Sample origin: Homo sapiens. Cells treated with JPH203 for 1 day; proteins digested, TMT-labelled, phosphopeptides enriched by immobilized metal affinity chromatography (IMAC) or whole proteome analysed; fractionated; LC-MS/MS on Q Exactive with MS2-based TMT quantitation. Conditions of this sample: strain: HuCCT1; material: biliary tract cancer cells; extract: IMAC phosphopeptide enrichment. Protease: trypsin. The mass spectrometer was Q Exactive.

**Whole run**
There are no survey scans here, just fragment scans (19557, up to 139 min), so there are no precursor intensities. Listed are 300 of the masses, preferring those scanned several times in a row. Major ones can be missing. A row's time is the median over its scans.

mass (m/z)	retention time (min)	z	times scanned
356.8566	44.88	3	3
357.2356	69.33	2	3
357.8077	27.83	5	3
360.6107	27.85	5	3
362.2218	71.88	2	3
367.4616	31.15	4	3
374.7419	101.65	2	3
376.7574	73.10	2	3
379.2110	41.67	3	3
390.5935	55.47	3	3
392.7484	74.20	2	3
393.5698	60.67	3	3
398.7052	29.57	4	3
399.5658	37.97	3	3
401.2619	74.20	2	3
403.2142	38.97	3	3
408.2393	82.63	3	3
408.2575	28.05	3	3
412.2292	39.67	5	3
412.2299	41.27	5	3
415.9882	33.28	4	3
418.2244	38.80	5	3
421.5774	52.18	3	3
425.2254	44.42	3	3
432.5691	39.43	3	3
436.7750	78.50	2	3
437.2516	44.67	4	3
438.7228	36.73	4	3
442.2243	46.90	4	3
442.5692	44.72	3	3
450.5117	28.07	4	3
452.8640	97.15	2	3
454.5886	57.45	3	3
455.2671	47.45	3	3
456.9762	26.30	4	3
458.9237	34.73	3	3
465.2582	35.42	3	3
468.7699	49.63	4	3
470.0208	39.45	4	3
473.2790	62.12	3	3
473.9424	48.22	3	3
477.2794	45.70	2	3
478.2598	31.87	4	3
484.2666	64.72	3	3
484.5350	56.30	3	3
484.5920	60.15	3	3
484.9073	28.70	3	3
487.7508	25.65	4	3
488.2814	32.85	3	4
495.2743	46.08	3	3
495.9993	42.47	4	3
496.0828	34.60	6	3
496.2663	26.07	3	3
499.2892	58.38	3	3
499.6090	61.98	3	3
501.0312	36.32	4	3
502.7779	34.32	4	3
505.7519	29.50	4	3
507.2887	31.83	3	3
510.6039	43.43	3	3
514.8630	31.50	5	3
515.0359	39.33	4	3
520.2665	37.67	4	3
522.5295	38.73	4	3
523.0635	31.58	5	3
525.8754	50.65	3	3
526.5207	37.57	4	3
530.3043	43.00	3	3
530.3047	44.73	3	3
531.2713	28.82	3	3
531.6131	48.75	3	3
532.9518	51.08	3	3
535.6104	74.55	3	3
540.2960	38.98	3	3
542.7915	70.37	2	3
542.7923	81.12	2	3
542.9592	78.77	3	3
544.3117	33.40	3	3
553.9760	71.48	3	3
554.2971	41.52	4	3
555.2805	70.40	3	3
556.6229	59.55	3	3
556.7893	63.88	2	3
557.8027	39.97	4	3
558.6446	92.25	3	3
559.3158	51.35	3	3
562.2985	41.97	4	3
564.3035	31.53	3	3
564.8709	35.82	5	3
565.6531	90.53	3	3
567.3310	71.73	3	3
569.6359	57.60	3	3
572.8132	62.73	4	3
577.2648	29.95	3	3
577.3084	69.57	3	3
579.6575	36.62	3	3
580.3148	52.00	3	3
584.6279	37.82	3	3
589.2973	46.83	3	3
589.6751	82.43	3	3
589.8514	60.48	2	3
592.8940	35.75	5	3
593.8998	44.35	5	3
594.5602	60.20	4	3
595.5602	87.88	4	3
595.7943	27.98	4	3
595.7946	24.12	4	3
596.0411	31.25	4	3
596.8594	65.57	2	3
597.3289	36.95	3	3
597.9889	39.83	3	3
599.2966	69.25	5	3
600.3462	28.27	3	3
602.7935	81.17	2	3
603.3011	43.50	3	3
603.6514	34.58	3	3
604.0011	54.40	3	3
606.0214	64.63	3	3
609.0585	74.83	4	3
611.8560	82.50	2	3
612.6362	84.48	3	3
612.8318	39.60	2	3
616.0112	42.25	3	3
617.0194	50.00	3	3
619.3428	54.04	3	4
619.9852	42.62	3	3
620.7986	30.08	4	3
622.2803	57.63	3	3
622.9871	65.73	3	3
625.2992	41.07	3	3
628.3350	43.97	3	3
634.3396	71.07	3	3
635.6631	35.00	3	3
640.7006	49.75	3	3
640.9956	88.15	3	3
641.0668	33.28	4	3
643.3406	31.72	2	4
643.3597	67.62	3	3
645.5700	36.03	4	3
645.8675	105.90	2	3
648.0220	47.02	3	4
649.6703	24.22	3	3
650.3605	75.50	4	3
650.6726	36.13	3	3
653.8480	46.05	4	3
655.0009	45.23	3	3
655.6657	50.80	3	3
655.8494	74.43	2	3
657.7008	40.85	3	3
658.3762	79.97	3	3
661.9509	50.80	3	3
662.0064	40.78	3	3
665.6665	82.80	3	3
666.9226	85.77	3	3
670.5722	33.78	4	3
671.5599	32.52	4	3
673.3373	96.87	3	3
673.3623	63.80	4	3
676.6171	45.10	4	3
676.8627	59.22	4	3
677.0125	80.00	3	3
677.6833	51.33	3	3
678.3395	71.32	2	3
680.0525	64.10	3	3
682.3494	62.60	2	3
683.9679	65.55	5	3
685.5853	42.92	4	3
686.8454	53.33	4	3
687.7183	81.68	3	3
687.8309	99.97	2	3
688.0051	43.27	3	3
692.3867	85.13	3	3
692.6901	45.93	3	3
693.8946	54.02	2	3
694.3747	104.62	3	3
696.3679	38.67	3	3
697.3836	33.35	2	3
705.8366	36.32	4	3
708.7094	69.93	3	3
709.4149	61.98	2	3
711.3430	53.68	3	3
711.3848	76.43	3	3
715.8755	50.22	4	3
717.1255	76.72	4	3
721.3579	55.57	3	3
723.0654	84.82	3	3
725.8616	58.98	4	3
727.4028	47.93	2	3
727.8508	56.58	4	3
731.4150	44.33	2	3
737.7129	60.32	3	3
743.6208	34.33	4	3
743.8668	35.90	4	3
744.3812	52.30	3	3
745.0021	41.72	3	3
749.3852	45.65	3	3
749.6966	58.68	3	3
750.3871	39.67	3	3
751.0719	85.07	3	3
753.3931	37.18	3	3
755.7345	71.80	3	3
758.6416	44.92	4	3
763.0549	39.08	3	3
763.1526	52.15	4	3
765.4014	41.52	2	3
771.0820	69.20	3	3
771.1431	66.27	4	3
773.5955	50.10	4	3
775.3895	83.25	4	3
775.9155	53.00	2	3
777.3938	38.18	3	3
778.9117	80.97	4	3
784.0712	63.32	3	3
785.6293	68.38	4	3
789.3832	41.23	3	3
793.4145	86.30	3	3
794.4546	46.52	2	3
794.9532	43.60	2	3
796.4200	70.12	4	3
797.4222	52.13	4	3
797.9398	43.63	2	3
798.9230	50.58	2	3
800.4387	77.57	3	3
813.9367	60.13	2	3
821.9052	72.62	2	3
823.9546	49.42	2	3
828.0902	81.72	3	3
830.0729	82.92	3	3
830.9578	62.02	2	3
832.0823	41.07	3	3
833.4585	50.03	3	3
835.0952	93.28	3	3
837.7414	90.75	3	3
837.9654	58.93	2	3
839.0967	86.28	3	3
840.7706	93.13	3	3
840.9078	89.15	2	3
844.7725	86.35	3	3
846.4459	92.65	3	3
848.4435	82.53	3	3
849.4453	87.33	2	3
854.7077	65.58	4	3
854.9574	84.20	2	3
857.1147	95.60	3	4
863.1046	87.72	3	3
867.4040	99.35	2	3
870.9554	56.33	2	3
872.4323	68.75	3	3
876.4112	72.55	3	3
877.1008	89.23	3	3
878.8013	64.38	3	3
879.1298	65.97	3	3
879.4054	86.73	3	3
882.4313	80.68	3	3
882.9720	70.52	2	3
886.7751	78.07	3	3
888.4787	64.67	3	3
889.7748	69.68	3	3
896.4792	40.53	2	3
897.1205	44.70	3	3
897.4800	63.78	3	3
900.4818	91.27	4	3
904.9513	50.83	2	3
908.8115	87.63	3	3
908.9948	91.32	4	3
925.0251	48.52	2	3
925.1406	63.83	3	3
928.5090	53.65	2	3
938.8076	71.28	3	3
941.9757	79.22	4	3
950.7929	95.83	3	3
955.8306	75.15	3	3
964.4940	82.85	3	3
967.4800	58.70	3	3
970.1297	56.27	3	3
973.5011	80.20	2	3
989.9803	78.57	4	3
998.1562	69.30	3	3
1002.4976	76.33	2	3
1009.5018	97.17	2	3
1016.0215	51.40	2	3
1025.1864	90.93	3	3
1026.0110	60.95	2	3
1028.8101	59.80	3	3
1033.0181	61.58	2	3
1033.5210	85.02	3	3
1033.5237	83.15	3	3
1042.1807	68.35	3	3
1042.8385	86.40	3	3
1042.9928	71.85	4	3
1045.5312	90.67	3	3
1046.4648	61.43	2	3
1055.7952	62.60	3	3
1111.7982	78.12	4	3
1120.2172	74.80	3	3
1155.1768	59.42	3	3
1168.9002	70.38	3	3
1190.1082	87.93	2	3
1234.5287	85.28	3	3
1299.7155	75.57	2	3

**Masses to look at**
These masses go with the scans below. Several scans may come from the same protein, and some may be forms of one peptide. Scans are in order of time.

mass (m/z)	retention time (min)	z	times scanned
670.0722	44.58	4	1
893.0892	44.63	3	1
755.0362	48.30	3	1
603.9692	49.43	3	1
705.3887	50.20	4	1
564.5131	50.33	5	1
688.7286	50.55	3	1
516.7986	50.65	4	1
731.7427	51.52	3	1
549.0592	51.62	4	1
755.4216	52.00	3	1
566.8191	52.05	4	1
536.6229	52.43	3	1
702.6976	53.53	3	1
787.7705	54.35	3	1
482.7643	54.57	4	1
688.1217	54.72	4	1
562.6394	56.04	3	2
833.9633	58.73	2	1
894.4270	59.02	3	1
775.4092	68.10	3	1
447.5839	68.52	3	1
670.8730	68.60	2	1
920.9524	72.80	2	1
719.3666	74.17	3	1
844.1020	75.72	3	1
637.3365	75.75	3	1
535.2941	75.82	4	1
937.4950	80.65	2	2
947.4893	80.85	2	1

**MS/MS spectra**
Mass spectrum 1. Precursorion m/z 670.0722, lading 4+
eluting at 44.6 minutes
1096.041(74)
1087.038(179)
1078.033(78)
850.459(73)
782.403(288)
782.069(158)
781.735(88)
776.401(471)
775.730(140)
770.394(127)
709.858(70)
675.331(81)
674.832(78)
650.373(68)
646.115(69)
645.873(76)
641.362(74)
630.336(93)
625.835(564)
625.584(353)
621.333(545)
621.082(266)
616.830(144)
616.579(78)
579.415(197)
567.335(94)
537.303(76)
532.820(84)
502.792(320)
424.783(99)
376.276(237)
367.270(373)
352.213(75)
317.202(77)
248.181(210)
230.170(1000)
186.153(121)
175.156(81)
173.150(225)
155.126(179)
Proposed peptides: {"[+229.1629]-STGK[+229.1629]GDS[+79.9663]C[+57.0215]DS[+79.9663]SEDK[+229.1629]K[+229.1629]": 0.80, "[+229.1629]-STGK[+229.1629]GDS[+79.9663]C[+57.0215]DSS[+79.9663]EDK[+229.1629]K[+229.1629]": 0.10, "[+229.1629]-ST[+79.9663]GK[+229.1629]GDSC[+57.0215]DS[+79.9663]SEDK[+229.1629]K[+229.1629]": 0.05}
Too few site-determining ions to place the modification firmly.
Protein: Transcriptional regulator ATRX (ATRX, P46100)
Explained peaks for the first candidate: 230.170 -> cleaved tag, 317.202 -> b1, 367.270 -> y2^2, 376.276 -> y1, 424.783 -> y3^2, 502.792 -> b6^2, 532.820 -> y5^2, 537.303 -> b7-98^2, 567.335 -> y6-98^2, 674.832 -> b9-98^2, 675.331 -> b9-98^2 isotope

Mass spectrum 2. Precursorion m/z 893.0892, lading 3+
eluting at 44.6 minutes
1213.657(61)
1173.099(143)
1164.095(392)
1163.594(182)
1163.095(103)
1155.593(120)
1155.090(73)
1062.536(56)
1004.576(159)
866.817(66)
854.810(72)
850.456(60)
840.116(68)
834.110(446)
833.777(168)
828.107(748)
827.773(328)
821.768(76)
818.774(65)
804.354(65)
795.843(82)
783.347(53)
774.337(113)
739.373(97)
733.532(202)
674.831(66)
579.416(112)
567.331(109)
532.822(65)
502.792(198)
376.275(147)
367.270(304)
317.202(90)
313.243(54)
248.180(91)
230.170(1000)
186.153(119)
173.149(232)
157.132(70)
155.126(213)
Proposed peptides: {"[+229.1629]-STGK[+229.1629]GDS[+79.9663]C[+57.0215]DS[+79.9663]SEDK[+229.1629]K[+229.1629]": 0.70, "[+229.1629]-STGK[+229.1629]GDS[+79.9663]C[+57.0215]DSS[+79.9663]EDK[+229.1629]K[+229.1629]": 0.15}
Too few site-determining ions to place the modification firmly.
Protein: Transcriptional regulator ATRX (ATRX, P46100)
Explained peaks for the first candidate: 230.170 -> cleaved tag, 317.202 -> b1, 367.270 -> y2^2, 376.275 -> y1, 502.792 -> b6^2, 532.822 -> y5^2, 567.331 -> y6-98^2, 674.831 -> b9-98^2, 733.532 -> y2, 1004.576 -> b6

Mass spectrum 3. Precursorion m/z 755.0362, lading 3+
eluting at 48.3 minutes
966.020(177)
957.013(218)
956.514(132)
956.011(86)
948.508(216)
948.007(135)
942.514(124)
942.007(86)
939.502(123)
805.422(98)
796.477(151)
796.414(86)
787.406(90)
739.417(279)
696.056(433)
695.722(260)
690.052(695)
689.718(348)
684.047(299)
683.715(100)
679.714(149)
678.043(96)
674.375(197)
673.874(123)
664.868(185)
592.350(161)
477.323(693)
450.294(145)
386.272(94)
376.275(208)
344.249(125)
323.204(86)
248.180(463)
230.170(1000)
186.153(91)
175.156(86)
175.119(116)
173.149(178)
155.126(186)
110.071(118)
Proposed peptides: {"[+229.1629]-RK[+229.1629]SS[+79.9663]TS[+79.9663]GSDFDTK[+229.1629]": 0.25, "[+229.1629]-RK[+229.1629]SS[+79.9663]TSGS[+79.9663]DFDTK[+229.1629]": 0.25, "[+229.1629]-RK[+229.1629]SS[+79.9663]T[+79.9663]SGSDFDTK[+229.1629]": 0.15, "[+229.1629]-RK[+229.1629]S[+79.9663]STS[+79.9663]GSDFDTK[+229.1629]": 0.15}
Too few site-determining ions to place the modification firmly.
Protein: Transcriptional regulator ATRX (ATRX, P46100), if the peptide is right
Explained peaks for the first candidate: 230.170 -> cleaved tag, 376.275 -> y1, 386.272 -> b1, 450.294 -> b4-98^2, 477.323 -> y2, 592.350 -> y3, 739.417 -> y4

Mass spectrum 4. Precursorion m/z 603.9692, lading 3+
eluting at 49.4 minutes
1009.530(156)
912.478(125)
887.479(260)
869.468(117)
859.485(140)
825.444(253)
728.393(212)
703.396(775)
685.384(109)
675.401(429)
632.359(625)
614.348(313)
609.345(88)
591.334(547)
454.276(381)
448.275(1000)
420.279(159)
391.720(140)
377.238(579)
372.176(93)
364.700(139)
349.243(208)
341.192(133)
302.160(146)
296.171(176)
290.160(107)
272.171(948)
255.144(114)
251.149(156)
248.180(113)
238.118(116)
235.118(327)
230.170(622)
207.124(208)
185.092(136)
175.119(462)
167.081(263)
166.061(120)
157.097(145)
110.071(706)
Proposed peptides: {"[+229.1629]-FAPSAPSPHHIS[+79.9663]PR": 0.99}
Protein: Zinc finger protein GLIS3 (GLIS3, Q8NEA6)
Explained peaks: 110.071 -> imm(H), 157.097 -> int. PS-28, 167.081 -> int. PS-18, 175.119 -> y1, 185.092 -> int. PS, 207.124 -> int. PH-28, 230.170 -> cleaved tag, 235.118 -> int. PH, 251.149 -> int. HI, 255.144 -> y2-17, 272.171 -> y2, 296.171 -> y5-98^2, 341.192 -> y3-98, 349.243 -> a1, 364.700 -> y6-98^2, 372.176 -> int. PHH, 377.238 -> b1, 420.279 -> a2, 448.275 -> b2, 454.276 -> y4-98, 591.334 -> y5-98, 614.348 -> b4-18, 632.359 -> b4, 675.401 -> a5, 685.384 -> b5-18, 703.396 -> b5, 728.393 -> y6-98, 825.444 -> y7-98, 859.485 -> a7, 869.468 -> b7-18, 887.479 -> b7, 912.478 -> y8-98, 1009.530 -> y9-98

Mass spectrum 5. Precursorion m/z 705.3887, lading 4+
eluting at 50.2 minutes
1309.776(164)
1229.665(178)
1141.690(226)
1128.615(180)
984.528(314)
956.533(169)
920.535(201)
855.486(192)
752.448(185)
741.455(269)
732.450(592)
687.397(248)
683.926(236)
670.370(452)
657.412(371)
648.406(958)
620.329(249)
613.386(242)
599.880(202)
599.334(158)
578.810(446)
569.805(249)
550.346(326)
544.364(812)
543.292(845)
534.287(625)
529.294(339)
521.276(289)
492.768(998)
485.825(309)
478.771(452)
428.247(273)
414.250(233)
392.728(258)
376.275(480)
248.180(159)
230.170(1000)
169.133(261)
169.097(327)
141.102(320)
Proposed peptides: {"[+229.1629]-M[+15.9949]SETAPAETATPAPVEK[+229.1629]SPAK[+229.1629] selected as M+2": 0.60}
Protein: Histone H1.5 (H1-5, P16401), if the peptide is right
Explained peaks: 230.170 -> cleaved tag, 376.275 -> y1, 485.825 -> y5-18^2, 544.364 -> y3, 550.346 -> y6-18^2, 599.880 -> y7-18^2, 613.386 -> y4-18, 648.406 -> y8-18^2, 657.412 -> y8^2, 683.926 -> y9-18^2, 732.450 -> y10-18^2, 741.455 -> y10^2

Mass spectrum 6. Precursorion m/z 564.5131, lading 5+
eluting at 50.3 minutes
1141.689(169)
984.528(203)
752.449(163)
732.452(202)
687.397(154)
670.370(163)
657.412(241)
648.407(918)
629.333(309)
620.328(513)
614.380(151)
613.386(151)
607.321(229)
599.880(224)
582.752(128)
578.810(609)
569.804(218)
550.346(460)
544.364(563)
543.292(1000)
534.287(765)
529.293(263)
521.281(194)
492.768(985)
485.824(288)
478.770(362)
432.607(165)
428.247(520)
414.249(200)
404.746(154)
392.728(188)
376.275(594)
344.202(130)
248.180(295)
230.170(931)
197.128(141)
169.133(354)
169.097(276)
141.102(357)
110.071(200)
Proposed peptides: {"[+229.1629]-M[+15.9949]SETAPAETATPAPVEK[+229.1629]SPAK[+229.1629] selected as M+2": 0.55}
Protein: Histone H1.5 (H1-5, P16401), if the peptide is right
Explained peaks: 230.170 -> cleaved tag, 376.275 -> y1, 485.824 -> y5-18^2, 544.364 -> y3, 550.346 -> y6-18^2, 599.880 -> y7-18^2, 613.386 -> y4-18, 614.380 -> y4-17, 648.407 -> y8-18^2, 657.412 -> y8^2, 732.452 -> y10-18^2

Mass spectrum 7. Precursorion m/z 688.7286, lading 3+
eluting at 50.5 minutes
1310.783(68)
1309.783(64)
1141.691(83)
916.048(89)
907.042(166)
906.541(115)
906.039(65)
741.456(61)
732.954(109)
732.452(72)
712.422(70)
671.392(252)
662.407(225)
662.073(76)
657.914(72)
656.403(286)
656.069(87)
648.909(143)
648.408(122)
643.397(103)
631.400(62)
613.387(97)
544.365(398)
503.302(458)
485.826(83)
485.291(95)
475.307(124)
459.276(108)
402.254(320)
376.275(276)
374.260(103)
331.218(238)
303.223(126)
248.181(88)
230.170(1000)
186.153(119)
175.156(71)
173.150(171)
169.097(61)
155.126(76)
Proposed peptides: {"[+229.1629]-TATPAPVEK[+229.1629]S[+79.9663]PAK[+229.1629]": 0.99}
Protein: Histone H1.5 (H1-5, P16401)
Explained peaks: 169.097 -> int. PA, 230.170 -> cleaved tag, 303.223 -> a1, 331.218 -> b1, 374.260 -> a2, 376.275 -> y1, 402.254 -> b2, 475.307 -> a3, 485.291 -> b3-18, 485.826 -> y5-98^2, 503.302 -> b3, 544.365 -> y3, 613.387 -> y4-98, 643.397 -> a5, 648.408 -> y8-98^2, 648.909 -> y8-98^2 isotope, 656.069 -> precursor-98^3, 671.392 -> b5, 732.452 -> y10-98^2, 732.954 -> y10-98^2 isotope

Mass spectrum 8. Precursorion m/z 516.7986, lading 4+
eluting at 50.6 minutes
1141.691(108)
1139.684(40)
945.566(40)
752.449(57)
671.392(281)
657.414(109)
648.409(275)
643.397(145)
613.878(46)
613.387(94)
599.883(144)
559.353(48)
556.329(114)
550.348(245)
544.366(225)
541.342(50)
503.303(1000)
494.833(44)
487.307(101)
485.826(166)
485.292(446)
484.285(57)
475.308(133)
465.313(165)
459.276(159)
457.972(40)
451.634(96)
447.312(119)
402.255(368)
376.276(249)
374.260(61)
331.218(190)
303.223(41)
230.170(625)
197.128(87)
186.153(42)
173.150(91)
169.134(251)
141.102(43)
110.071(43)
The same neutral mass as scan 7, at another charge and at about the same time. The peaks in common include that scan's b1, b2, b3, b5, y1 and y3.
Proposed peptides: {"[+229.1629]-TATPAPVEK[+229.1629]S[+79.9663]PAK[+229.1629]": 0.99}
Protein: Histone H1.5 (H1-5, P16401)
Explained peaks: 169.134 -> int. PV-28, 197.128 -> int. PV, 230.170 -> cleaved tag, 303.223 -> a1, 331.218 -> b1, 374.260 -> a2, 376.276 -> y1, 402.255 -> b2, 447.312 -> y2, 475.308 -> a3, 485.292 -> b3-18, 485.826 -> y5-98^2, 487.307 -> int. EK[+229.1629], 503.303 -> b3, 544.366 -> y3, 550.348 -> y6-98^2, 599.883 -> y7-98^2, 613.387 -> y4-98, 643.397 -> a5, 648.409 -> y8-98^2, 671.392 -> b5

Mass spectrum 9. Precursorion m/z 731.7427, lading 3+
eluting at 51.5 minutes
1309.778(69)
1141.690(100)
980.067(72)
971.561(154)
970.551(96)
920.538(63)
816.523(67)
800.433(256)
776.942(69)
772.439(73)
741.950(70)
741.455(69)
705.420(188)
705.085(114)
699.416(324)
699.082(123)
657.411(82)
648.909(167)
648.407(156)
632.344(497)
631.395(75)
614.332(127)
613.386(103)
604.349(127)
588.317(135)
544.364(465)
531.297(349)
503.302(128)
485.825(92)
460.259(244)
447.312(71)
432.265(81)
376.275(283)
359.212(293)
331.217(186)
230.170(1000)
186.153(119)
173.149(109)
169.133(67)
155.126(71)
Relative to scan 8, the neutral mass is about 129.04 Da heavier. Shared peaks include scan 8's y1, y2 and y3. Moved by the same mass: scan 8's b1 to 460.259 (b2 here), b2 to 531.297 (b3 here), b3 to 632.344 (b4 here), b5 to 800.433 (b6 here).
Proposed peptides: {"[+229.1629]-ETATPAPVEK[+229.1629]S[+79.9663]PAK[+229.1629]": 0.99}
Protein: Histone H1.5 (H1-5, P16401)
Explained peaks: 230.170 -> cleaved tag, 331.217 -> a1, 359.212 -> b1, 376.275 -> y1, 432.265 -> a2, 447.312 -> y2, 460.259 -> b2, 485.825 -> y5-98^2, 503.302 -> a3, 531.297 -> b3, 544.364 -> y3, 604.349 -> a4, 613.386 -> y4-98, 614.332 -> b4-18, 632.344 -> b4, 648.407 -> y8-98^2, 648.909 -> y8-98^2 isotope, 699.082 -> precursor-98^3, 772.439 -> y10-18^2, 800.433 -> b6

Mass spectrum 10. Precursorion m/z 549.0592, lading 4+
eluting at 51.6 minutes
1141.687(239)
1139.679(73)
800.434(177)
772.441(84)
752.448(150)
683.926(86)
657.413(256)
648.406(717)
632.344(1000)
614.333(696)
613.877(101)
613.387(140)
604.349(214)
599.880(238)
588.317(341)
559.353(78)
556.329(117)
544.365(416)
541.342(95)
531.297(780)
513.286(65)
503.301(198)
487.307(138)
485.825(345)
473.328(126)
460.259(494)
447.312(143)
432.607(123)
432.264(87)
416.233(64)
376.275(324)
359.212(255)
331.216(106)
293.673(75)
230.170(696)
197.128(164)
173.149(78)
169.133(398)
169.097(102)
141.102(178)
The same neutral mass as scan 9, at another charge and at about the same time. Recurring here: scan 9's b1, b2, b3, b4, b6, y1, y2 and y3.
Proposed peptides: {"[+229.1629]-ETATPAPVEK[+229.1629]S[+79.9663]PAK[+229.1629]": 0.99}
Protein: Histone H1.5 (H1-5, P16401)
Explained peaks: 141.102 -> int. PA-28, 169.097 -> int. PA, 169.133 -> int. PV-28, 197.128 -> int. PV, 230.170 -> cleaved tag, 331.216 -> a1, 359.212 -> b1, 376.275 -> y1, 432.264 -> a2, 447.312 -> y2, 460.259 -> b2, 485.825 -> y5-98^2, 487.307 -> int. EK[+229.1629], 503.301 -> a3, 513.286 -> b3-18, 531.297 -> b3, 544.365 -> y3, 599.880 -> y7-98^2, 604.349 -> a4, 613.387 -> y4-98, 614.333 -> b4-18, 632.344 -> b4, 648.406 -> y8-98^2, 683.926 -> y9-98^2, 772.441 -> y10-18^2, 800.434 -> b6

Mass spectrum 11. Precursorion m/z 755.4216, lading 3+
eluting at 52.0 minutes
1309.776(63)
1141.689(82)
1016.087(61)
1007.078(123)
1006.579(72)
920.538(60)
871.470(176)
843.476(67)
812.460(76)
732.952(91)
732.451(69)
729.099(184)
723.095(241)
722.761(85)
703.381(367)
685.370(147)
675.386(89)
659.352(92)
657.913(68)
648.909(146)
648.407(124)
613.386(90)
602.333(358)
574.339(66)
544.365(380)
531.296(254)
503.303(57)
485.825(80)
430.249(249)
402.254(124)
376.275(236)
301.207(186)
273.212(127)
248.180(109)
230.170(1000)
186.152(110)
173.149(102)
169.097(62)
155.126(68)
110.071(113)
Relative to scan 10, the neutral mass is about 71.04 Da heavier. Recurring here: scan 10's y1 and y3. Shifted by that mass: that scan's b1 to 430.249 (b2 here), b2 to 531.296 (b3 here), b3 to 602.333 (b4 here), b4 to 703.381 (b5 here), b6 to 871.470 (b7 here).
Proposed peptides: {"[+229.1629]-AETATPAPVEK[+229.1629]S[+79.9663]PAK[+229.1629]": 0.99}
Protein: Histone H1.5 (H1-5, P16401)
Explained peaks: 169.097 -> int. PA, 230.170 -> cleaved tag, 273.212 -> a1, 301.207 -> b1, 376.275 -> y1, 402.254 -> a2, 430.249 -> b2, 485.825 -> y5-98^2, 503.303 -> a3, 531.296 -> b3, 544.365 -> y3, 574.339 -> a4, 602.333 -> b4, 613.386 -> y4-98, 648.407 -> y8-98^2, 648.909 -> y8-98^2 isotope, 675.386 -> a5, 685.370 -> b5-18, 703.381 -> b5, 722.761 -> precursor-98^3, 732.451 -> y10-98^2, 732.952 -> y10-98^2 isotope, 843.476 -> a7, 871.470 -> b7

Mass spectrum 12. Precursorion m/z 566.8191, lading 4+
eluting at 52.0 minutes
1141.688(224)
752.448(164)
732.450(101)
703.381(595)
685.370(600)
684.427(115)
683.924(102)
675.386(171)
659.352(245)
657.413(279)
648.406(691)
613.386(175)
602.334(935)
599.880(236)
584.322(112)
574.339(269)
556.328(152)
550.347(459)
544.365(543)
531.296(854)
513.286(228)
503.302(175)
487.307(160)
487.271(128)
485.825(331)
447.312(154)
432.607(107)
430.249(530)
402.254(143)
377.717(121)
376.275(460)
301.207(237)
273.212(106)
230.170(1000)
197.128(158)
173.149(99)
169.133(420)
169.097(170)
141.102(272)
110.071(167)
The same neutral mass as scan 11, at another charge and at about the same time. Recurring here: that scan's b1, b2, b3, b4, b5, y1 and y3.
Proposed peptides: {"[+229.1629]-AETATPAPVEK[+229.1629]S[+79.9663]PAK[+229.1629]": 0.99}
Protein: Histone H1.5 (H1-5, P16401)
Explained peaks: 141.102 -> int. PA-28, 169.097 -> int. PA, 169.133 -> int. PV-28, 197.128 -> int. PV, 230.170 -> cleaved tag, 273.212 -> a1, 301.207 -> b1, 376.275 -> y1, 402.254 -> a2, 430.249 -> b2, 447.312 -> y2, 485.825 -> y5-98^2, 487.307 -> int. EK[+229.1629], 503.302 -> a3, 513.286 -> b3-18, 531.296 -> b3, 544.365 -> y3, 550.347 -> y6-98^2, 574.339 -> a4, 584.322 -> b4-18, 599.880 -> y7-98^2, 602.334 -> b4, 613.386 -> y4-98, 648.406 -> y8-98^2, 675.386 -> a5, 683.924 -> y9-98^2, 684.427 -> y9-98^2 isotope, 685.370 -> b5-18, 703.381 -> b5, 732.450 -> y10-98^2

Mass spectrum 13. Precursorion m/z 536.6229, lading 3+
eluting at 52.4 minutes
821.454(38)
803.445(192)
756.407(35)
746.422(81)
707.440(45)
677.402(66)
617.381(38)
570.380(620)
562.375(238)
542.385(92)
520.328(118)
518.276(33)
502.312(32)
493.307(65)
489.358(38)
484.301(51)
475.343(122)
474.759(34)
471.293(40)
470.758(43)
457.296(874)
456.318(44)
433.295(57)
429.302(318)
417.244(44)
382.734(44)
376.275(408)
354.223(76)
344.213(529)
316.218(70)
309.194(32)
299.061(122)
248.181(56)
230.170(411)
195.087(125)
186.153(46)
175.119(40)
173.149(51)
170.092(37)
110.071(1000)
Proposed peptides: {"[+229.1629]-NIIHGS[+79.9663]DSVK[+229.1629]": 0.99}
Protein: Nucleoside diphosphate kinase B (NME2, P22392) (or a close relative)
Explained peaks: 110.071 -> imm(H), 195.087 -> int. HG, 230.170 -> cleaved tag, 316.218 -> a1, 344.213 -> b1, 354.223 -> b4^2, 376.275 -> y1, 382.734 -> b5^2, 417.244 -> b6-98^2, 429.302 -> a2, 457.296 -> b2, 470.758 -> y7-98^2, 474.759 -> b7-98^2, 475.343 -> y2, 518.276 -> b8-98^2, 542.385 -> a3, 562.375 -> y3, 570.380 -> b3, 677.402 -> y4, 707.440 -> b4, 746.422 -> y5-98, 803.445 -> y6-98

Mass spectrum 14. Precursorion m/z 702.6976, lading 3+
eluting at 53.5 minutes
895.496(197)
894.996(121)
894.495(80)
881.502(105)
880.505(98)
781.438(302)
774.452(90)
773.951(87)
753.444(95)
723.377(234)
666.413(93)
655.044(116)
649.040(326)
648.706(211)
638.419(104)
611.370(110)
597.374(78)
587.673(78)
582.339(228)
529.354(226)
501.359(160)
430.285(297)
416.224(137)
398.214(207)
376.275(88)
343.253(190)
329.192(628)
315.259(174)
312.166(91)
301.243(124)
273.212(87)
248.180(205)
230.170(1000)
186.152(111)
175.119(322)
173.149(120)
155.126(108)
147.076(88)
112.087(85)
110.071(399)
Proposed peptides: {"[+229.1629]-LSVHDM[+15.9949]K[+229.1629]PLDS[+79.9663]PGR": 0.99}
Protein: Thyroid receptor-interacting protein 11 (TRIP11, Q15643)
Explained peaks: 110.071 -> imm(H), 112.087 -> imm(R-17), 175.119 -> y1, 230.170 -> cleaved tag, 312.166 -> y3-17, 315.259 -> a1, 329.192 -> y3, 343.253 -> b1, 398.214 -> y4-98, 430.285 -> b2, 501.359 -> a3, 529.354 -> b3, 638.419 -> a4, 666.413 -> b4, 723.377 -> y7-98, 753.444 -> a5, 781.438 -> b5

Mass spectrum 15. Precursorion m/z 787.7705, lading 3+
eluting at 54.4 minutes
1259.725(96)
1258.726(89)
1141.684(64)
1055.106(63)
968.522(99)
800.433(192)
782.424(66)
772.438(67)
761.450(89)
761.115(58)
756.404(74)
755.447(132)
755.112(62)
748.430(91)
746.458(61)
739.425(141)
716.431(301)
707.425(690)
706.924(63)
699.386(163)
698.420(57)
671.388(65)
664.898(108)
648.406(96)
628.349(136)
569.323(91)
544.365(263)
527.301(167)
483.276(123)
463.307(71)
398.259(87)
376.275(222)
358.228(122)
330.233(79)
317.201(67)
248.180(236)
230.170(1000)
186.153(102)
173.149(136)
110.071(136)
Against scan 12, this peptide measures about 97.04 Da heavier. Recurring here: scan 12's y1 and y3. Moved by the same mass: scan 12's b1 to 398.259 (b2 here), b2 to 527.301 (b3 here), b3 to 628.349 (b4 here), b4 to 699.386 (b5 here), b5 to 800.433 (b6 here).
Proposed peptides: {"[+229.1629]-PAETATPAPVEK[+229.1629]S[+79.9663]PAK[+229.1629]": 0.95}
Protein: Histone H1.5 (H1-5, P16401)
Explained peaks: 230.170 -> cleaved tag, 376.275 -> y1, 398.259 -> b2, 527.301 -> b3, 544.365 -> y3, 628.349 -> b4, 648.406 -> y8-98^2, 671.388 -> a5, 699.386 -> b5, 755.112 -> precursor-98^3, 755.447 -> precursor-98^3 isotope, 772.438 -> y10-18^2, 782.424 -> b6-18, 800.433 -> b6, 968.522 -> b8

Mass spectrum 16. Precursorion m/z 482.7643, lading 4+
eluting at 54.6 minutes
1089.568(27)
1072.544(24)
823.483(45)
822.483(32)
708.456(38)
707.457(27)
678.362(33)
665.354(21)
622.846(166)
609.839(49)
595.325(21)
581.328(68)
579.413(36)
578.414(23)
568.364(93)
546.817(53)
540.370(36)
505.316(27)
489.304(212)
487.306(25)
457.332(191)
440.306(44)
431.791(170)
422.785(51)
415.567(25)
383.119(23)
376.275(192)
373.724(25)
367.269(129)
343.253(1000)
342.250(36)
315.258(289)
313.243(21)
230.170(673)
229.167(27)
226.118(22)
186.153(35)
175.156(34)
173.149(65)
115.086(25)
Proposed peptides: {"[+229.1629]-LPQTS[+79.9663]DDEK[+229.1629]K[+229.1629]": 0.95, "[+229.1629]-LPQT[+79.9663]SDDEK[+229.1629]K[+229.1629]": 0.05}
Too few site-determining ions to place the modification firmly.
Protein: SRA stem-loop-interacting RNA-binding protein, mitochondrial (SLIRP, Q9GZT3)
Explained peaks for the first candidate: 226.118 -> int. PQ, 230.170 -> cleaved tag, 315.258 -> a1, 343.253 -> b1, 367.269 -> y2^2, 376.275 -> y1, 422.785 -> y3-18^2, 431.791 -> y3^2, 440.306 -> b2, 487.306 -> int. EK[+229.1629], 489.304 -> y4^2, 540.370 -> a3, 546.817 -> y5^2, 568.364 -> b3, 581.328 -> y6-98^2

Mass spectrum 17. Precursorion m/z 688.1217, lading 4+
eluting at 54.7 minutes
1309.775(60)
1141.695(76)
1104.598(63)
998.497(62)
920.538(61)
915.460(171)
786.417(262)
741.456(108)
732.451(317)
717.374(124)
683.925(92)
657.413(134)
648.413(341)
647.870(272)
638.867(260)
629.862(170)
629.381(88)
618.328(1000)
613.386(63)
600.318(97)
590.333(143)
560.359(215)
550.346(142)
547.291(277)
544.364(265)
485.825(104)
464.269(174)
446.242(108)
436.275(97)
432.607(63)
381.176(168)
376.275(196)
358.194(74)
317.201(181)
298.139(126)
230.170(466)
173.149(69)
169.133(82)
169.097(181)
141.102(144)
Relative to scan 15, the neutral mass is about 388.17 Da heavier. The peaks in common include that scan's y1 and y3. Shifted by that mass: that scan's b2 to 786.417 (b6 here), b3 to 915.460 (b7 here).
Proposed peptides: {"[+229.1629]-SETAPAETATPAPVEK[+229.1629]S[+79.9663]PAK[+229.1629]": 0.99}
Protein: Histone H1.5 (H1-5, P16401)
Explained peaks: 141.102 -> int. AP-28, 169.097 -> int. AP, 230.170 -> cleaved tag, 298.139 -> int. PAE, 317.201 -> b1, 376.275 -> y1, 446.242 -> b2, 485.825 -> y5-98^2, 544.364 -> y3, 547.291 -> b3, 550.346 -> y6-98^2, 590.333 -> y6-18^2, 600.318 -> b4-18, 613.386 -> y4-98, 618.328 -> b4, 648.413 -> y8-98^2, 683.925 -> y9-98^2, 732.451 -> y10-98^2, 786.417 -> b6, 915.460 -> b7, 998.497 -> b8-18

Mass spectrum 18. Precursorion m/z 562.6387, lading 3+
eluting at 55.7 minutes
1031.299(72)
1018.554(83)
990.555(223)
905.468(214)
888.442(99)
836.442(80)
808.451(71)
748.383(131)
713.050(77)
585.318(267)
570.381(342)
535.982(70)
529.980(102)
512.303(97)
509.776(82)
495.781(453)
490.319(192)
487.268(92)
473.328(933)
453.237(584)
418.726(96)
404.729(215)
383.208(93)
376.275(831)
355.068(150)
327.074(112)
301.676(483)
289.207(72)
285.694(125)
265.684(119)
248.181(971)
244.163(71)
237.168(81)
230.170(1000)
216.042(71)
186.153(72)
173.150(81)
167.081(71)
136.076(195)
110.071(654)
Proposed peptides: {"[+229.1629]-TRDYAS[+79.9663]LPPK[+229.1629]": 0.99}
Protein: Dynamin-binding protein (DNMBP, Q6XZF7)
Explained peaks: 136.076 -> imm(Y), 230.170 -> cleaved tag, 237.168 -> y2^2, 244.163 -> b2^2, 285.694 -> y3^2, 301.676 -> b3^2, 376.275 -> y1, 383.208 -> b4^2, 418.726 -> b5^2, 453.237 -> b6-98^2, 473.328 -> y2, 509.776 -> b7-98^2, 529.980 -> precursor-98^3, 570.381 -> y3, 585.318 -> b3-17, 748.383 -> b4-17, 808.451 -> a5, 836.442 -> b5, 905.468 -> b6-98, 1018.554 -> b7-98

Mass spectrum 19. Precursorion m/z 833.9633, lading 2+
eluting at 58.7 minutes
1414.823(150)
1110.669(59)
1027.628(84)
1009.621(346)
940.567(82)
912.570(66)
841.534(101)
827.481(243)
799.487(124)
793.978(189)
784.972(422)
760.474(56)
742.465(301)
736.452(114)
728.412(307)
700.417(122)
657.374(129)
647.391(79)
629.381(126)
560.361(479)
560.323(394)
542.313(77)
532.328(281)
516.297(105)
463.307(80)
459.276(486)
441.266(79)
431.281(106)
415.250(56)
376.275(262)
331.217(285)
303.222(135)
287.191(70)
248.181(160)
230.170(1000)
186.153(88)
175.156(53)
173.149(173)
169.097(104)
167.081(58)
Proposed peptides: {"[+229.1629]-TQTPAVLS[+79.9663]PSK[+229.1629]": 0.99}
Protein: 28S rRNA (cytosine(4447)-C(5))-methyltransferase (NOP2, P46087)
Explained peaks: 169.097 -> int. PA, 230.170 -> cleaved tag, 303.222 -> a1, 331.217 -> b1, 376.275 -> y1, 431.281 -> a2, 441.266 -> b2-18, 459.276 -> b2, 463.307 -> y2, 532.328 -> a3, 542.313 -> b3-18, 560.323 -> b3, 560.361 -> y3, 629.381 -> y4-98, 657.374 -> b4, 700.417 -> a5, 728.412 -> b5, 742.465 -> y5-98, 784.972 -> precursor-98^2, 799.487 -> a6, 827.481 -> b6, 841.534 -> y6-98, 912.570 -> y7-98, 940.567 -> b7, 1009.621 -> y8-98, 1110.669 -> y9-98

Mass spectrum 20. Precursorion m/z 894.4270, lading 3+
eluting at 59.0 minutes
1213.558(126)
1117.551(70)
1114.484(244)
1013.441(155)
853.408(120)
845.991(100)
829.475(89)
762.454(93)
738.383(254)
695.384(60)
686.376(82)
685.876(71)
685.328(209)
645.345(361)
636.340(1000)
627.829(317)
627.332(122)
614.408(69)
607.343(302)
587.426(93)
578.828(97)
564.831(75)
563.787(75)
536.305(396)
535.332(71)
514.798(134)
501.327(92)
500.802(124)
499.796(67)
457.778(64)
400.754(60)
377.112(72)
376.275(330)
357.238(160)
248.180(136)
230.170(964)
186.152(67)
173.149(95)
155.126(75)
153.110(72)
Proposed peptides: {"[+229.1629]-K[+229.1629]GS[+79.9663]SNNQDVVTC[+57.0215]DMAC[+57.0215]K[+229.1629]": 0.90, "[+229.1629]-K[+229.1629]GSS[+79.9663]NNQDVVTC[+57.0215]DMAC[+57.0215]K[+229.1629]": 0.05}
Too few site-determining ions to place the modification firmly.
Protein: Transmembrane protein 214 (TMEM214, Q6NUQ4)
Explained peaks for the first candidate: 230.170 -> cleaved tag, 357.238 -> b3-98^2, 376.275 -> y1, 377.112 -> int. TC[+57.0215]D, 400.754 -> b4-98^2, 457.778 -> b5-98^2, 514.798 -> b6-98^2, 536.305 -> y2, 563.787 -> b6^2, 578.828 -> b7-98^2, 587.426 -> b1, 607.343 -> y3, 636.340 -> b8-98^2, 685.328 -> b8^2, 685.876 -> b9-98^2, 686.376 -> b9-98^2 isotope, 738.383 -> y4, 853.408 -> y5, 1013.441 -> y6, 1114.484 -> y7, 1213.558 -> y8

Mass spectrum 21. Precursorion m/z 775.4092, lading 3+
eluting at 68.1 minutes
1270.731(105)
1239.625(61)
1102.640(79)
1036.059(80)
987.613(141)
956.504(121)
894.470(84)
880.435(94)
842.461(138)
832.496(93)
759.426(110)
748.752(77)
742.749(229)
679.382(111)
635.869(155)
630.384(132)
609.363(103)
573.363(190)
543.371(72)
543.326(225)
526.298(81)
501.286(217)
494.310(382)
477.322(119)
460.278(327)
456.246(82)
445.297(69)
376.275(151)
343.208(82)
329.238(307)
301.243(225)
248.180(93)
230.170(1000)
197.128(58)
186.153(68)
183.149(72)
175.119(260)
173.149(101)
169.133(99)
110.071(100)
Proposed peptides: {"[+229.1629]-VMLGET[+79.9663]NPADSK[+229.1629]PGTIR": 0.99}
Protein: Nucleoside diphosphate kinase B (NME2, P22392) (or a close relative)
Explained peaks: 175.119 -> y1, 230.170 -> cleaved tag, 301.243 -> a1, 329.238 -> b1, 445.297 -> int. SK[+229.1629], 460.278 -> b2, 494.310 -> y7^2, 526.298 -> y5-17, 543.326 -> y5, 573.363 -> b3, 630.384 -> b4, 635.869 -> y10^2, 742.749 -> precursor-98^3, 759.426 -> b5, 842.461 -> b6-98, 956.504 -> b7-98, 987.613 -> y7, 1102.640 -> y8, 1239.625 -> b10-98, 1270.731 -> y10

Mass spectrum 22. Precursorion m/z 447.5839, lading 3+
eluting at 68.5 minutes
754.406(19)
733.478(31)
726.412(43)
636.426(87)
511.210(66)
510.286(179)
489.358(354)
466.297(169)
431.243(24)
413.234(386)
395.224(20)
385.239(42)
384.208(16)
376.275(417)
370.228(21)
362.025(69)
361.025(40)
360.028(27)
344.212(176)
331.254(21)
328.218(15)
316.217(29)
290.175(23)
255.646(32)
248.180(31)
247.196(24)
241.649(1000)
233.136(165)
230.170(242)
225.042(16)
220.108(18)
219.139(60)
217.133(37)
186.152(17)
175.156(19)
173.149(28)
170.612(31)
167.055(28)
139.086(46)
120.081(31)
Proposed peptides: {"[+229.1629]-NS[+79.9663]PPFLK[+229.1629]": 0.99}
Protein: Zinc finger protein 318 (ZNF318, Q5VUA4)
Explained peaks: 120.081 -> imm(F), 230.170 -> cleaved tag, 316.217 -> a1, 344.212 -> b1, 376.275 -> y1, 413.234 -> b2-98, 489.358 -> y2, 510.286 -> b3-98, 511.210 -> b2, 636.426 -> y3, 733.478 -> y4, 754.406 -> b5-98

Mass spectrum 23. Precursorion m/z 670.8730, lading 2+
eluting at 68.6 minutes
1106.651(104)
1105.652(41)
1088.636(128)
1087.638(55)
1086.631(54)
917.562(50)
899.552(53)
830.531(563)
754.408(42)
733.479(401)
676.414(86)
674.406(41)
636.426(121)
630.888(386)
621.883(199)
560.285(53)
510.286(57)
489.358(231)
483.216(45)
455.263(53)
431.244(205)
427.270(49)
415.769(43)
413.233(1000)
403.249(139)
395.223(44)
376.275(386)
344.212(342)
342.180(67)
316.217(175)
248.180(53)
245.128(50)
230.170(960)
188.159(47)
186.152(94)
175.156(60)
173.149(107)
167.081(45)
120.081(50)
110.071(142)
The same neutral mass as scan 22, in a different charge state and at about the same time. Recurring here: scan 22's b1, y1, y2, y3 and y4.
Proposed peptides: {"[+229.1629]-NS[+79.9663]PPFLK[+229.1629]": 0.99}
Protein: Zinc finger protein 318 (ZNF318, Q5VUA4)
Explained peaks: 120.081 -> imm(F), 230.170 -> cleaved tag, 245.128 -> int. PF, 316.217 -> a1, 342.180 -> int. PPF, 344.212 -> b1, 376.275 -> y1, 413.233 -> b2-98, 415.769 -> y5^2, 455.263 -> int. PPFL, 483.216 -> a2, 489.358 -> y2, 510.286 -> b3-98, 621.883 -> precursor-98^2, 636.426 -> y3, 733.479 -> y4, 754.408 -> b5-98, 830.531 -> y5, 899.552 -> y6-98

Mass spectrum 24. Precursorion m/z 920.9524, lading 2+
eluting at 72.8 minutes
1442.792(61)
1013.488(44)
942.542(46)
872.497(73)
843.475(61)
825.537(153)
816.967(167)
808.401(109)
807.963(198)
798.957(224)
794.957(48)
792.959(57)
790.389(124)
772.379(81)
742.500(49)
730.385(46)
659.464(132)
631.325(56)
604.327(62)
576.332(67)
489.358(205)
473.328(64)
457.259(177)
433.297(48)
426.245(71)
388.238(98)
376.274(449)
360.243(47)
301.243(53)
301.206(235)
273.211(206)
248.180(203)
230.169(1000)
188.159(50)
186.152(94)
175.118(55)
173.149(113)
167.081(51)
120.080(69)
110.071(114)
Proposed peptides: {"[+229.1629]-ASS[+79.9663]FADM[+15.9949]M[+15.9949]GILK[+229.1629]": 0.98}
Protein: Mitochondrial fission regulator 1-like (MTFR1L, Q9H019)
Explained peaks: 120.080 -> imm(F), 230.169 -> cleaved tag, 273.211 -> a1, 301.206 -> b1, 360.243 -> a2, 376.274 -> y1, 388.238 -> b2, 457.259 -> b3-98, 489.358 -> y2, 604.327 -> b4-98, 659.464 -> y4, 742.500 -> y5-64, 790.389 -> b6-98

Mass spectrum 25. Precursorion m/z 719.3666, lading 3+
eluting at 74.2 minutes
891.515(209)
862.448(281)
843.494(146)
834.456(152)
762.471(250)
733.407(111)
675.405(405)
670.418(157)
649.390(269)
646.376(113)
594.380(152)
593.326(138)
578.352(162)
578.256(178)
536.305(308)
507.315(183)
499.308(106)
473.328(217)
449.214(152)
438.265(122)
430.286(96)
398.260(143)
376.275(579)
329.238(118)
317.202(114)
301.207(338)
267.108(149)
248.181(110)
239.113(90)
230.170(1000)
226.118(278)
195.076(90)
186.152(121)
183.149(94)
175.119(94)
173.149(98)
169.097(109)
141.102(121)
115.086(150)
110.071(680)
Proposed peptides: {"[+229.1629]-SLS[+79.9663]FSEPQQPAPAMK[+229.1629]": 0.70, "[+229.1629]-SLSFS[+79.9663]EPQQPAPAMK[+229.1629]": 0.30}
Too few site-determining ions to place the modification firmly.
Protein: Zinc finger protein 395 (ZNF395, Q9H8N7)
Explained peaks for the first candidate: 230.170 -> cleaved tag, 317.202 -> b1, 376.275 -> y1, 430.286 -> b2, 499.308 -> b3-98, 507.315 -> y2, 578.352 -> y3, 646.376 -> b4-98, 675.405 -> y4, 733.407 -> b5-98, 843.494 -> y6, 862.448 -> b6-98

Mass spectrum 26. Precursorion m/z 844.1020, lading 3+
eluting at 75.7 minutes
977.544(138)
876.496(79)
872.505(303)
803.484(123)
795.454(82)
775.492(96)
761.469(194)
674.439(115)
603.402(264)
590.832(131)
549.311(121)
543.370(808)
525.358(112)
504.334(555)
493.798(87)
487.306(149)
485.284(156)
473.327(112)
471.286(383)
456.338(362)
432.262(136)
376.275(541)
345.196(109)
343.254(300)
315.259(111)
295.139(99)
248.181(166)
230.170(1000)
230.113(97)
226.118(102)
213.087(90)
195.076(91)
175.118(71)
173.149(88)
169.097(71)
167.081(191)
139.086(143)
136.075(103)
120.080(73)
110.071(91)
Proposed peptides: {"[+229.1629]-LLSPYS[+79.9663]PQTQETDSAVQK[+229.1629]": 0.99}
Protein: Disco-interacting protein 2 homolog B (DIP2B, Q9P265)
Explained peaks: 136.075 -> imm(Y), 226.118 -> int. PQ, 230.113 -> int. QT, 230.170 -> cleaved tag, 315.259 -> a1, 343.254 -> b1, 376.275 -> y1, 456.338 -> b2, 487.306 -> y2-17, 504.334 -> y2, 525.358 -> b3-18, 543.370 -> b3, 603.402 -> y3, 674.439 -> y4, 761.469 -> y5, 775.492 -> a5, 803.484 -> b5, 872.505 -> b6-98, 876.496 -> y6, 977.544 -> y7

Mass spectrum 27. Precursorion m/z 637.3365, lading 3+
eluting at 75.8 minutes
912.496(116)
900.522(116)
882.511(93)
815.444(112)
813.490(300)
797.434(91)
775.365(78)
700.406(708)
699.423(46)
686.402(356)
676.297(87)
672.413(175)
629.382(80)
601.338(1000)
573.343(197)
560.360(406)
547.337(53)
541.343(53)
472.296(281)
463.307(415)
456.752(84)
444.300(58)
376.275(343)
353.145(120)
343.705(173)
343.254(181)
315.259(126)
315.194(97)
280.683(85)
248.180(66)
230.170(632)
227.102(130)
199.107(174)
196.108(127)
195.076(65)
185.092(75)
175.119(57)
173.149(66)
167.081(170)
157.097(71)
Proposed peptides: {"[+229.1629]-IEEVLSPEGS[+79.9663]PSK[+229.1629]": 0.99}
Protein: Gamma-adducin (ADD3, Q9UEY8)
Explained peaks: 157.097 -> int. SP-28, 167.081 -> int. SP-18, 185.092 -> int. SP, 199.107 -> int. PE-28, 227.102 -> int. PE, 230.170 -> cleaved tag, 280.683 -> y3^2, 315.194 -> y4-98^2, 315.259 -> a1, 343.254 -> b1, 343.705 -> y5-98^2, 376.275 -> y1, 444.300 -> a2, 456.752 -> y7-98^2, 463.307 -> y2, 472.296 -> b2, 560.360 -> y3, 573.343 -> a3, 601.338 -> b3, 629.382 -> y4-98, 672.413 -> a4, 686.402 -> y5-98, 700.406 -> b4, 775.365 -> y12-18^2, 813.490 -> b5, 815.444 -> y6-98, 882.511 -> b6-18, 900.522 -> b6, 912.496 -> y7-98

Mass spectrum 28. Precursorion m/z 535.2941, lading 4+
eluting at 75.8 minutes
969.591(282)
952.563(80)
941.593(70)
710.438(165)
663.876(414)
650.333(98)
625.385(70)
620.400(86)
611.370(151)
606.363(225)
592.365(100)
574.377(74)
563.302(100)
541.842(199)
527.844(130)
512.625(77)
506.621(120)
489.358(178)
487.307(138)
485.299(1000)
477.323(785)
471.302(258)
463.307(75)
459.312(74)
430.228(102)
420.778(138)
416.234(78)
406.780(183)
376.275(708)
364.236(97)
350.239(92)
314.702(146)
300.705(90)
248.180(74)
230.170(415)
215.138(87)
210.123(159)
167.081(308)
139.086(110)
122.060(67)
Proposed peptides: {"[+229.1629]-LREVIEIEDAS[+79.9663]PTK[+229.1629]": 0.99}
Protein: Transcriptional regulator ATRX (ATRX, P46100)
Explained peaks: 230.170 -> cleaved tag, 314.702 -> b3^2, 364.236 -> b4^2, 376.275 -> y1, 420.778 -> b5^2, 459.312 -> y2-18, 477.323 -> y2, 485.299 -> b6^2, 541.842 -> b7^2, 574.377 -> y3, 606.363 -> b8^2, 611.370 -> b3-17, 663.876 -> b9^2, 710.438 -> b4-17, 941.593 -> a6, 952.563 -> b6-17, 969.591 -> b6

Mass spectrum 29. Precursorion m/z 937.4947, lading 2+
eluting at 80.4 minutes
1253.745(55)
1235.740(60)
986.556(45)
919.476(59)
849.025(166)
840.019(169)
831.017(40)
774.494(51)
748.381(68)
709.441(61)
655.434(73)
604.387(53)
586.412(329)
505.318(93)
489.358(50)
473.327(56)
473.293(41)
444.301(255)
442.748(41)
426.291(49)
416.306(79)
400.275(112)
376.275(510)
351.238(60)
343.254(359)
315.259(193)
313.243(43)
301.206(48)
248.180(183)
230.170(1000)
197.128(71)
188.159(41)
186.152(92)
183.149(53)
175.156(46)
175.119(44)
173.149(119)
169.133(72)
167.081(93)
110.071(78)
Proposed peptides: {"[+229.1629]-LTPVS[+79.9663]LSNS[+79.9663]PIK[+229.1629]": 0.70, "[+229.1629]-LTPVSLS[+79.9663]NS[+79.9663]PIK[+229.1629]": 0.20, "[+229.1629]-LTPVS[+79.9663]LS[+79.9663]NSPIK[+229.1629]": 0.05}
Too few site-determining ions to place the modification firmly.
Protein: Transcriptional regulator ATRX (ATRX, P46100)
Explained peaks for the first candidate: 230.170 -> cleaved tag, 315.259 -> a1, 343.254 -> b1, 376.275 -> y1, 416.306 -> a2, 426.291 -> b2-18, 444.301 -> b2, 489.358 -> y2, 586.412 -> y3, 655.434 -> y4-98, 709.441 -> b5-98

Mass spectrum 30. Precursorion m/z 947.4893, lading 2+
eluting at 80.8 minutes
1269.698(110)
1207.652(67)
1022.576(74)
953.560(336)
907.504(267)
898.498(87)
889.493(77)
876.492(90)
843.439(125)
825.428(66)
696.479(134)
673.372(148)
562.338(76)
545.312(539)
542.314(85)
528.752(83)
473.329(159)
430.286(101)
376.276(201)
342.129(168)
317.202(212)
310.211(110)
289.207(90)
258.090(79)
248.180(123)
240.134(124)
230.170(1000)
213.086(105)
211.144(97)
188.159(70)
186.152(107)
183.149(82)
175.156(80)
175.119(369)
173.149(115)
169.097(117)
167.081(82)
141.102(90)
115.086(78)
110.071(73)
Proposed peptides: {"[+229.1629]-SLDQTS[+79.9663]PC[+57.0215]PLVLVR": 0.95}
Protein: Dynamin-binding protein (DNMBP, Q6XZF7)
Explained peaks: 175.119 -> y1, 230.170 -> cleaved tag, 289.207 -> a1, 310.211 -> int. PLV, 317.202 -> b1, 430.286 -> b2, 545.312 -> b3, 673.372 -> b4, 696.479 -> y6, 843.439 -> b6-98, 898.498 -> precursor-98^2, 953.560 -> y8, 1022.576 -> y9-98

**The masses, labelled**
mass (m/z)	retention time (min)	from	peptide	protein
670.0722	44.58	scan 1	[+229.1629]-STGK[+229.1629]GDS[+79.9663]C[+57.0215]DS[+79.9663]SEDK[+229.1629]K[+229.1629] (site uncertain)	ATRX
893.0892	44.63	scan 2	[+229.1629]-STGK[+229.1629]GDS[+79.9663]C[+57.0215]DS[+79.9663]SEDK[+229.1629]K[+229.1629] (site uncertain)	ATRX
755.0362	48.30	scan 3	[+229.1629]-RK[+229.1629]SS[+79.9663]TS[+79.9663]GSDFDTK[+229.1629] (only a guess)	ATRX, if the peptide is right
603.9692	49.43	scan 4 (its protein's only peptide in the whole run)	[+229.1629]-FAPSAPSPHHIS[+79.9663]PR	GLIS3 (rests on one peptide)
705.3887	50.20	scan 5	[+229.1629]-M[+15.9949]SETAPAETATPAPVEK[+229.1629]SPAK[+229.1629] selected as M+2 (uncertain)	H1-5, if the peptide is right
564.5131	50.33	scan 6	[+229.1629]-M[+15.9949]SETAPAETATPAPVEK[+229.1629]SPAK[+229.1629] selected as M+2 (uncertain)	H1-5, if the peptide is right
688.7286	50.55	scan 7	[+229.1629]-TATPAPVEK[+229.1629]S[+79.9663]PAK[+229.1629]	H1-5
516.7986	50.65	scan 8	[+229.1629]-TATPAPVEK[+229.1629]S[+79.9663]PAK[+229.1629]	H1-5
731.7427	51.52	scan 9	[+229.1629]-ETATPAPVEK[+229.1629]S[+79.9663]PAK[+229.1629]	H1-5
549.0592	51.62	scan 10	[+229.1629]-ETATPAPVEK[+229.1629]S[+79.9663]PAK[+229.1629]	H1-5
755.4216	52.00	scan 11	[+229.1629]-AETATPAPVEK[+229.1629]S[+79.9663]PAK[+229.1629]	H1-5
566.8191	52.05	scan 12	[+229.1629]-AETATPAPVEK[+229.1629]S[+79.9663]PAK[+229.1629]	H1-5
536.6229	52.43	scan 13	[+229.1629]-NIIHGS[+79.9663]DSVK[+229.1629]	NME2 (or a close relative)
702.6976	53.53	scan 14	[+229.1629]-LSVHDM[+15.9949]K[+229.1629]PLDS[+79.9663]PGR	TRIP11
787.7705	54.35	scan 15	[+229.1629]-PAETATPAPVEK[+229.1629]S[+79.9663]PAK[+229.1629]	H1-5
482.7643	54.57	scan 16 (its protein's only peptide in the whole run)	[+229.1629]-LPQTS[+79.9663]DDEK[+229.1629]K[+229.1629] (site uncertain)	SLIRP (rests on one peptide)
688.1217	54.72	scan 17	[+229.1629]-SETAPAETATPAPVEK[+229.1629]S[+79.9663]PAK[+229.1629]	H1-5
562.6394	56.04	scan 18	[+229.1629]-TRDYAS[+79.9663]LPPK[+229.1629]	DNMBP
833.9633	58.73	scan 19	[+229.1629]-TQTPAVLS[+79.9663]PSK[+229.1629]	NOP2
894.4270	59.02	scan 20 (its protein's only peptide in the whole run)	[+229.1629]-K[+229.1629]GS[+79.9663]SNNQDVVTC[+57.0215]DMAC[+57.0215]K[+229.1629] (site uncertain)	TMEM214 (rests on one peptide)
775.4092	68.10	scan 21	[+229.1629]-VMLGET[+79.9663]NPADSK[+229.1629]PGTIR	NME2 (or a close relative)
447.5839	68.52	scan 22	[+229.1629]-NS[+79.9663]PPFLK[+229.1629]	ZNF318
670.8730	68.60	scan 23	[+229.1629]-NS[+79.9663]PPFLK[+229.1629]	ZNF318
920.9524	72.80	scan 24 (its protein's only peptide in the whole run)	[+229.1629]-ASS[+79.9663]FADM[+15.9949]M[+15.9949]GILK[+229.1629]	MTFR1L (rests on one peptide)
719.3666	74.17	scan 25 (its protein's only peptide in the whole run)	[+229.1629]-SLS[+79.9663]FSEPQQPAPAMK[+229.1629] (site uncertain)	ZNF395 (rests on one peptide)
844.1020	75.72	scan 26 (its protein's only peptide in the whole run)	[+229.1629]-LLSPYS[+79.9663]PQTQETDSAVQK[+229.1629]	DIP2B (rests on one peptide)
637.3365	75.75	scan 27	[+229.1629]-IEEVLSPEGS[+79.9663]PSK[+229.1629]	ADD3
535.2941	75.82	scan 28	[+229.1629]-LREVIEIEDAS[+79.9663]PTK[+229.1629]	ATRX
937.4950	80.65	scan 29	[+229.1629]-LTPVS[+79.9663]LSNS[+79.9663]PIK[+229.1629] (site uncertain)	ATRX
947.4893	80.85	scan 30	[+229.1629]-SLDQTS[+79.9663]PC[+57.0215]PLVLVR	DNMBP

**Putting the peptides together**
- Scans 1, 2, 28 and 29: 3 peptides of Transcriptional regulator ATRX (ATRX, P46100). These scans cover residues 590-601, 1067-1081 and 1517-1530 of its 2492 residues. Scan 3 may belong here too.
- Scans 7, 8, 9, 10, 11, 12, 15 and 17: 5 peptides of Histone H1.5 (H1-5, P16401). These scans cover residues 2-21 of its 226 residues. Scans 5 and 6 may belong here too.
- Scans 13 and 21: 2 peptides of Nucleoside diphosphate kinase B (NME2, P22392). These scans cover residues 89-105 and 115-124 of its 152 residues. Each could also come from a close relative.
- Scans 18 and 30: 2 peptides of Dynamin-binding protein (DNMBP, Q6XZF7). These scans cover residues 453-462 and 684-697 of its 1577 residues.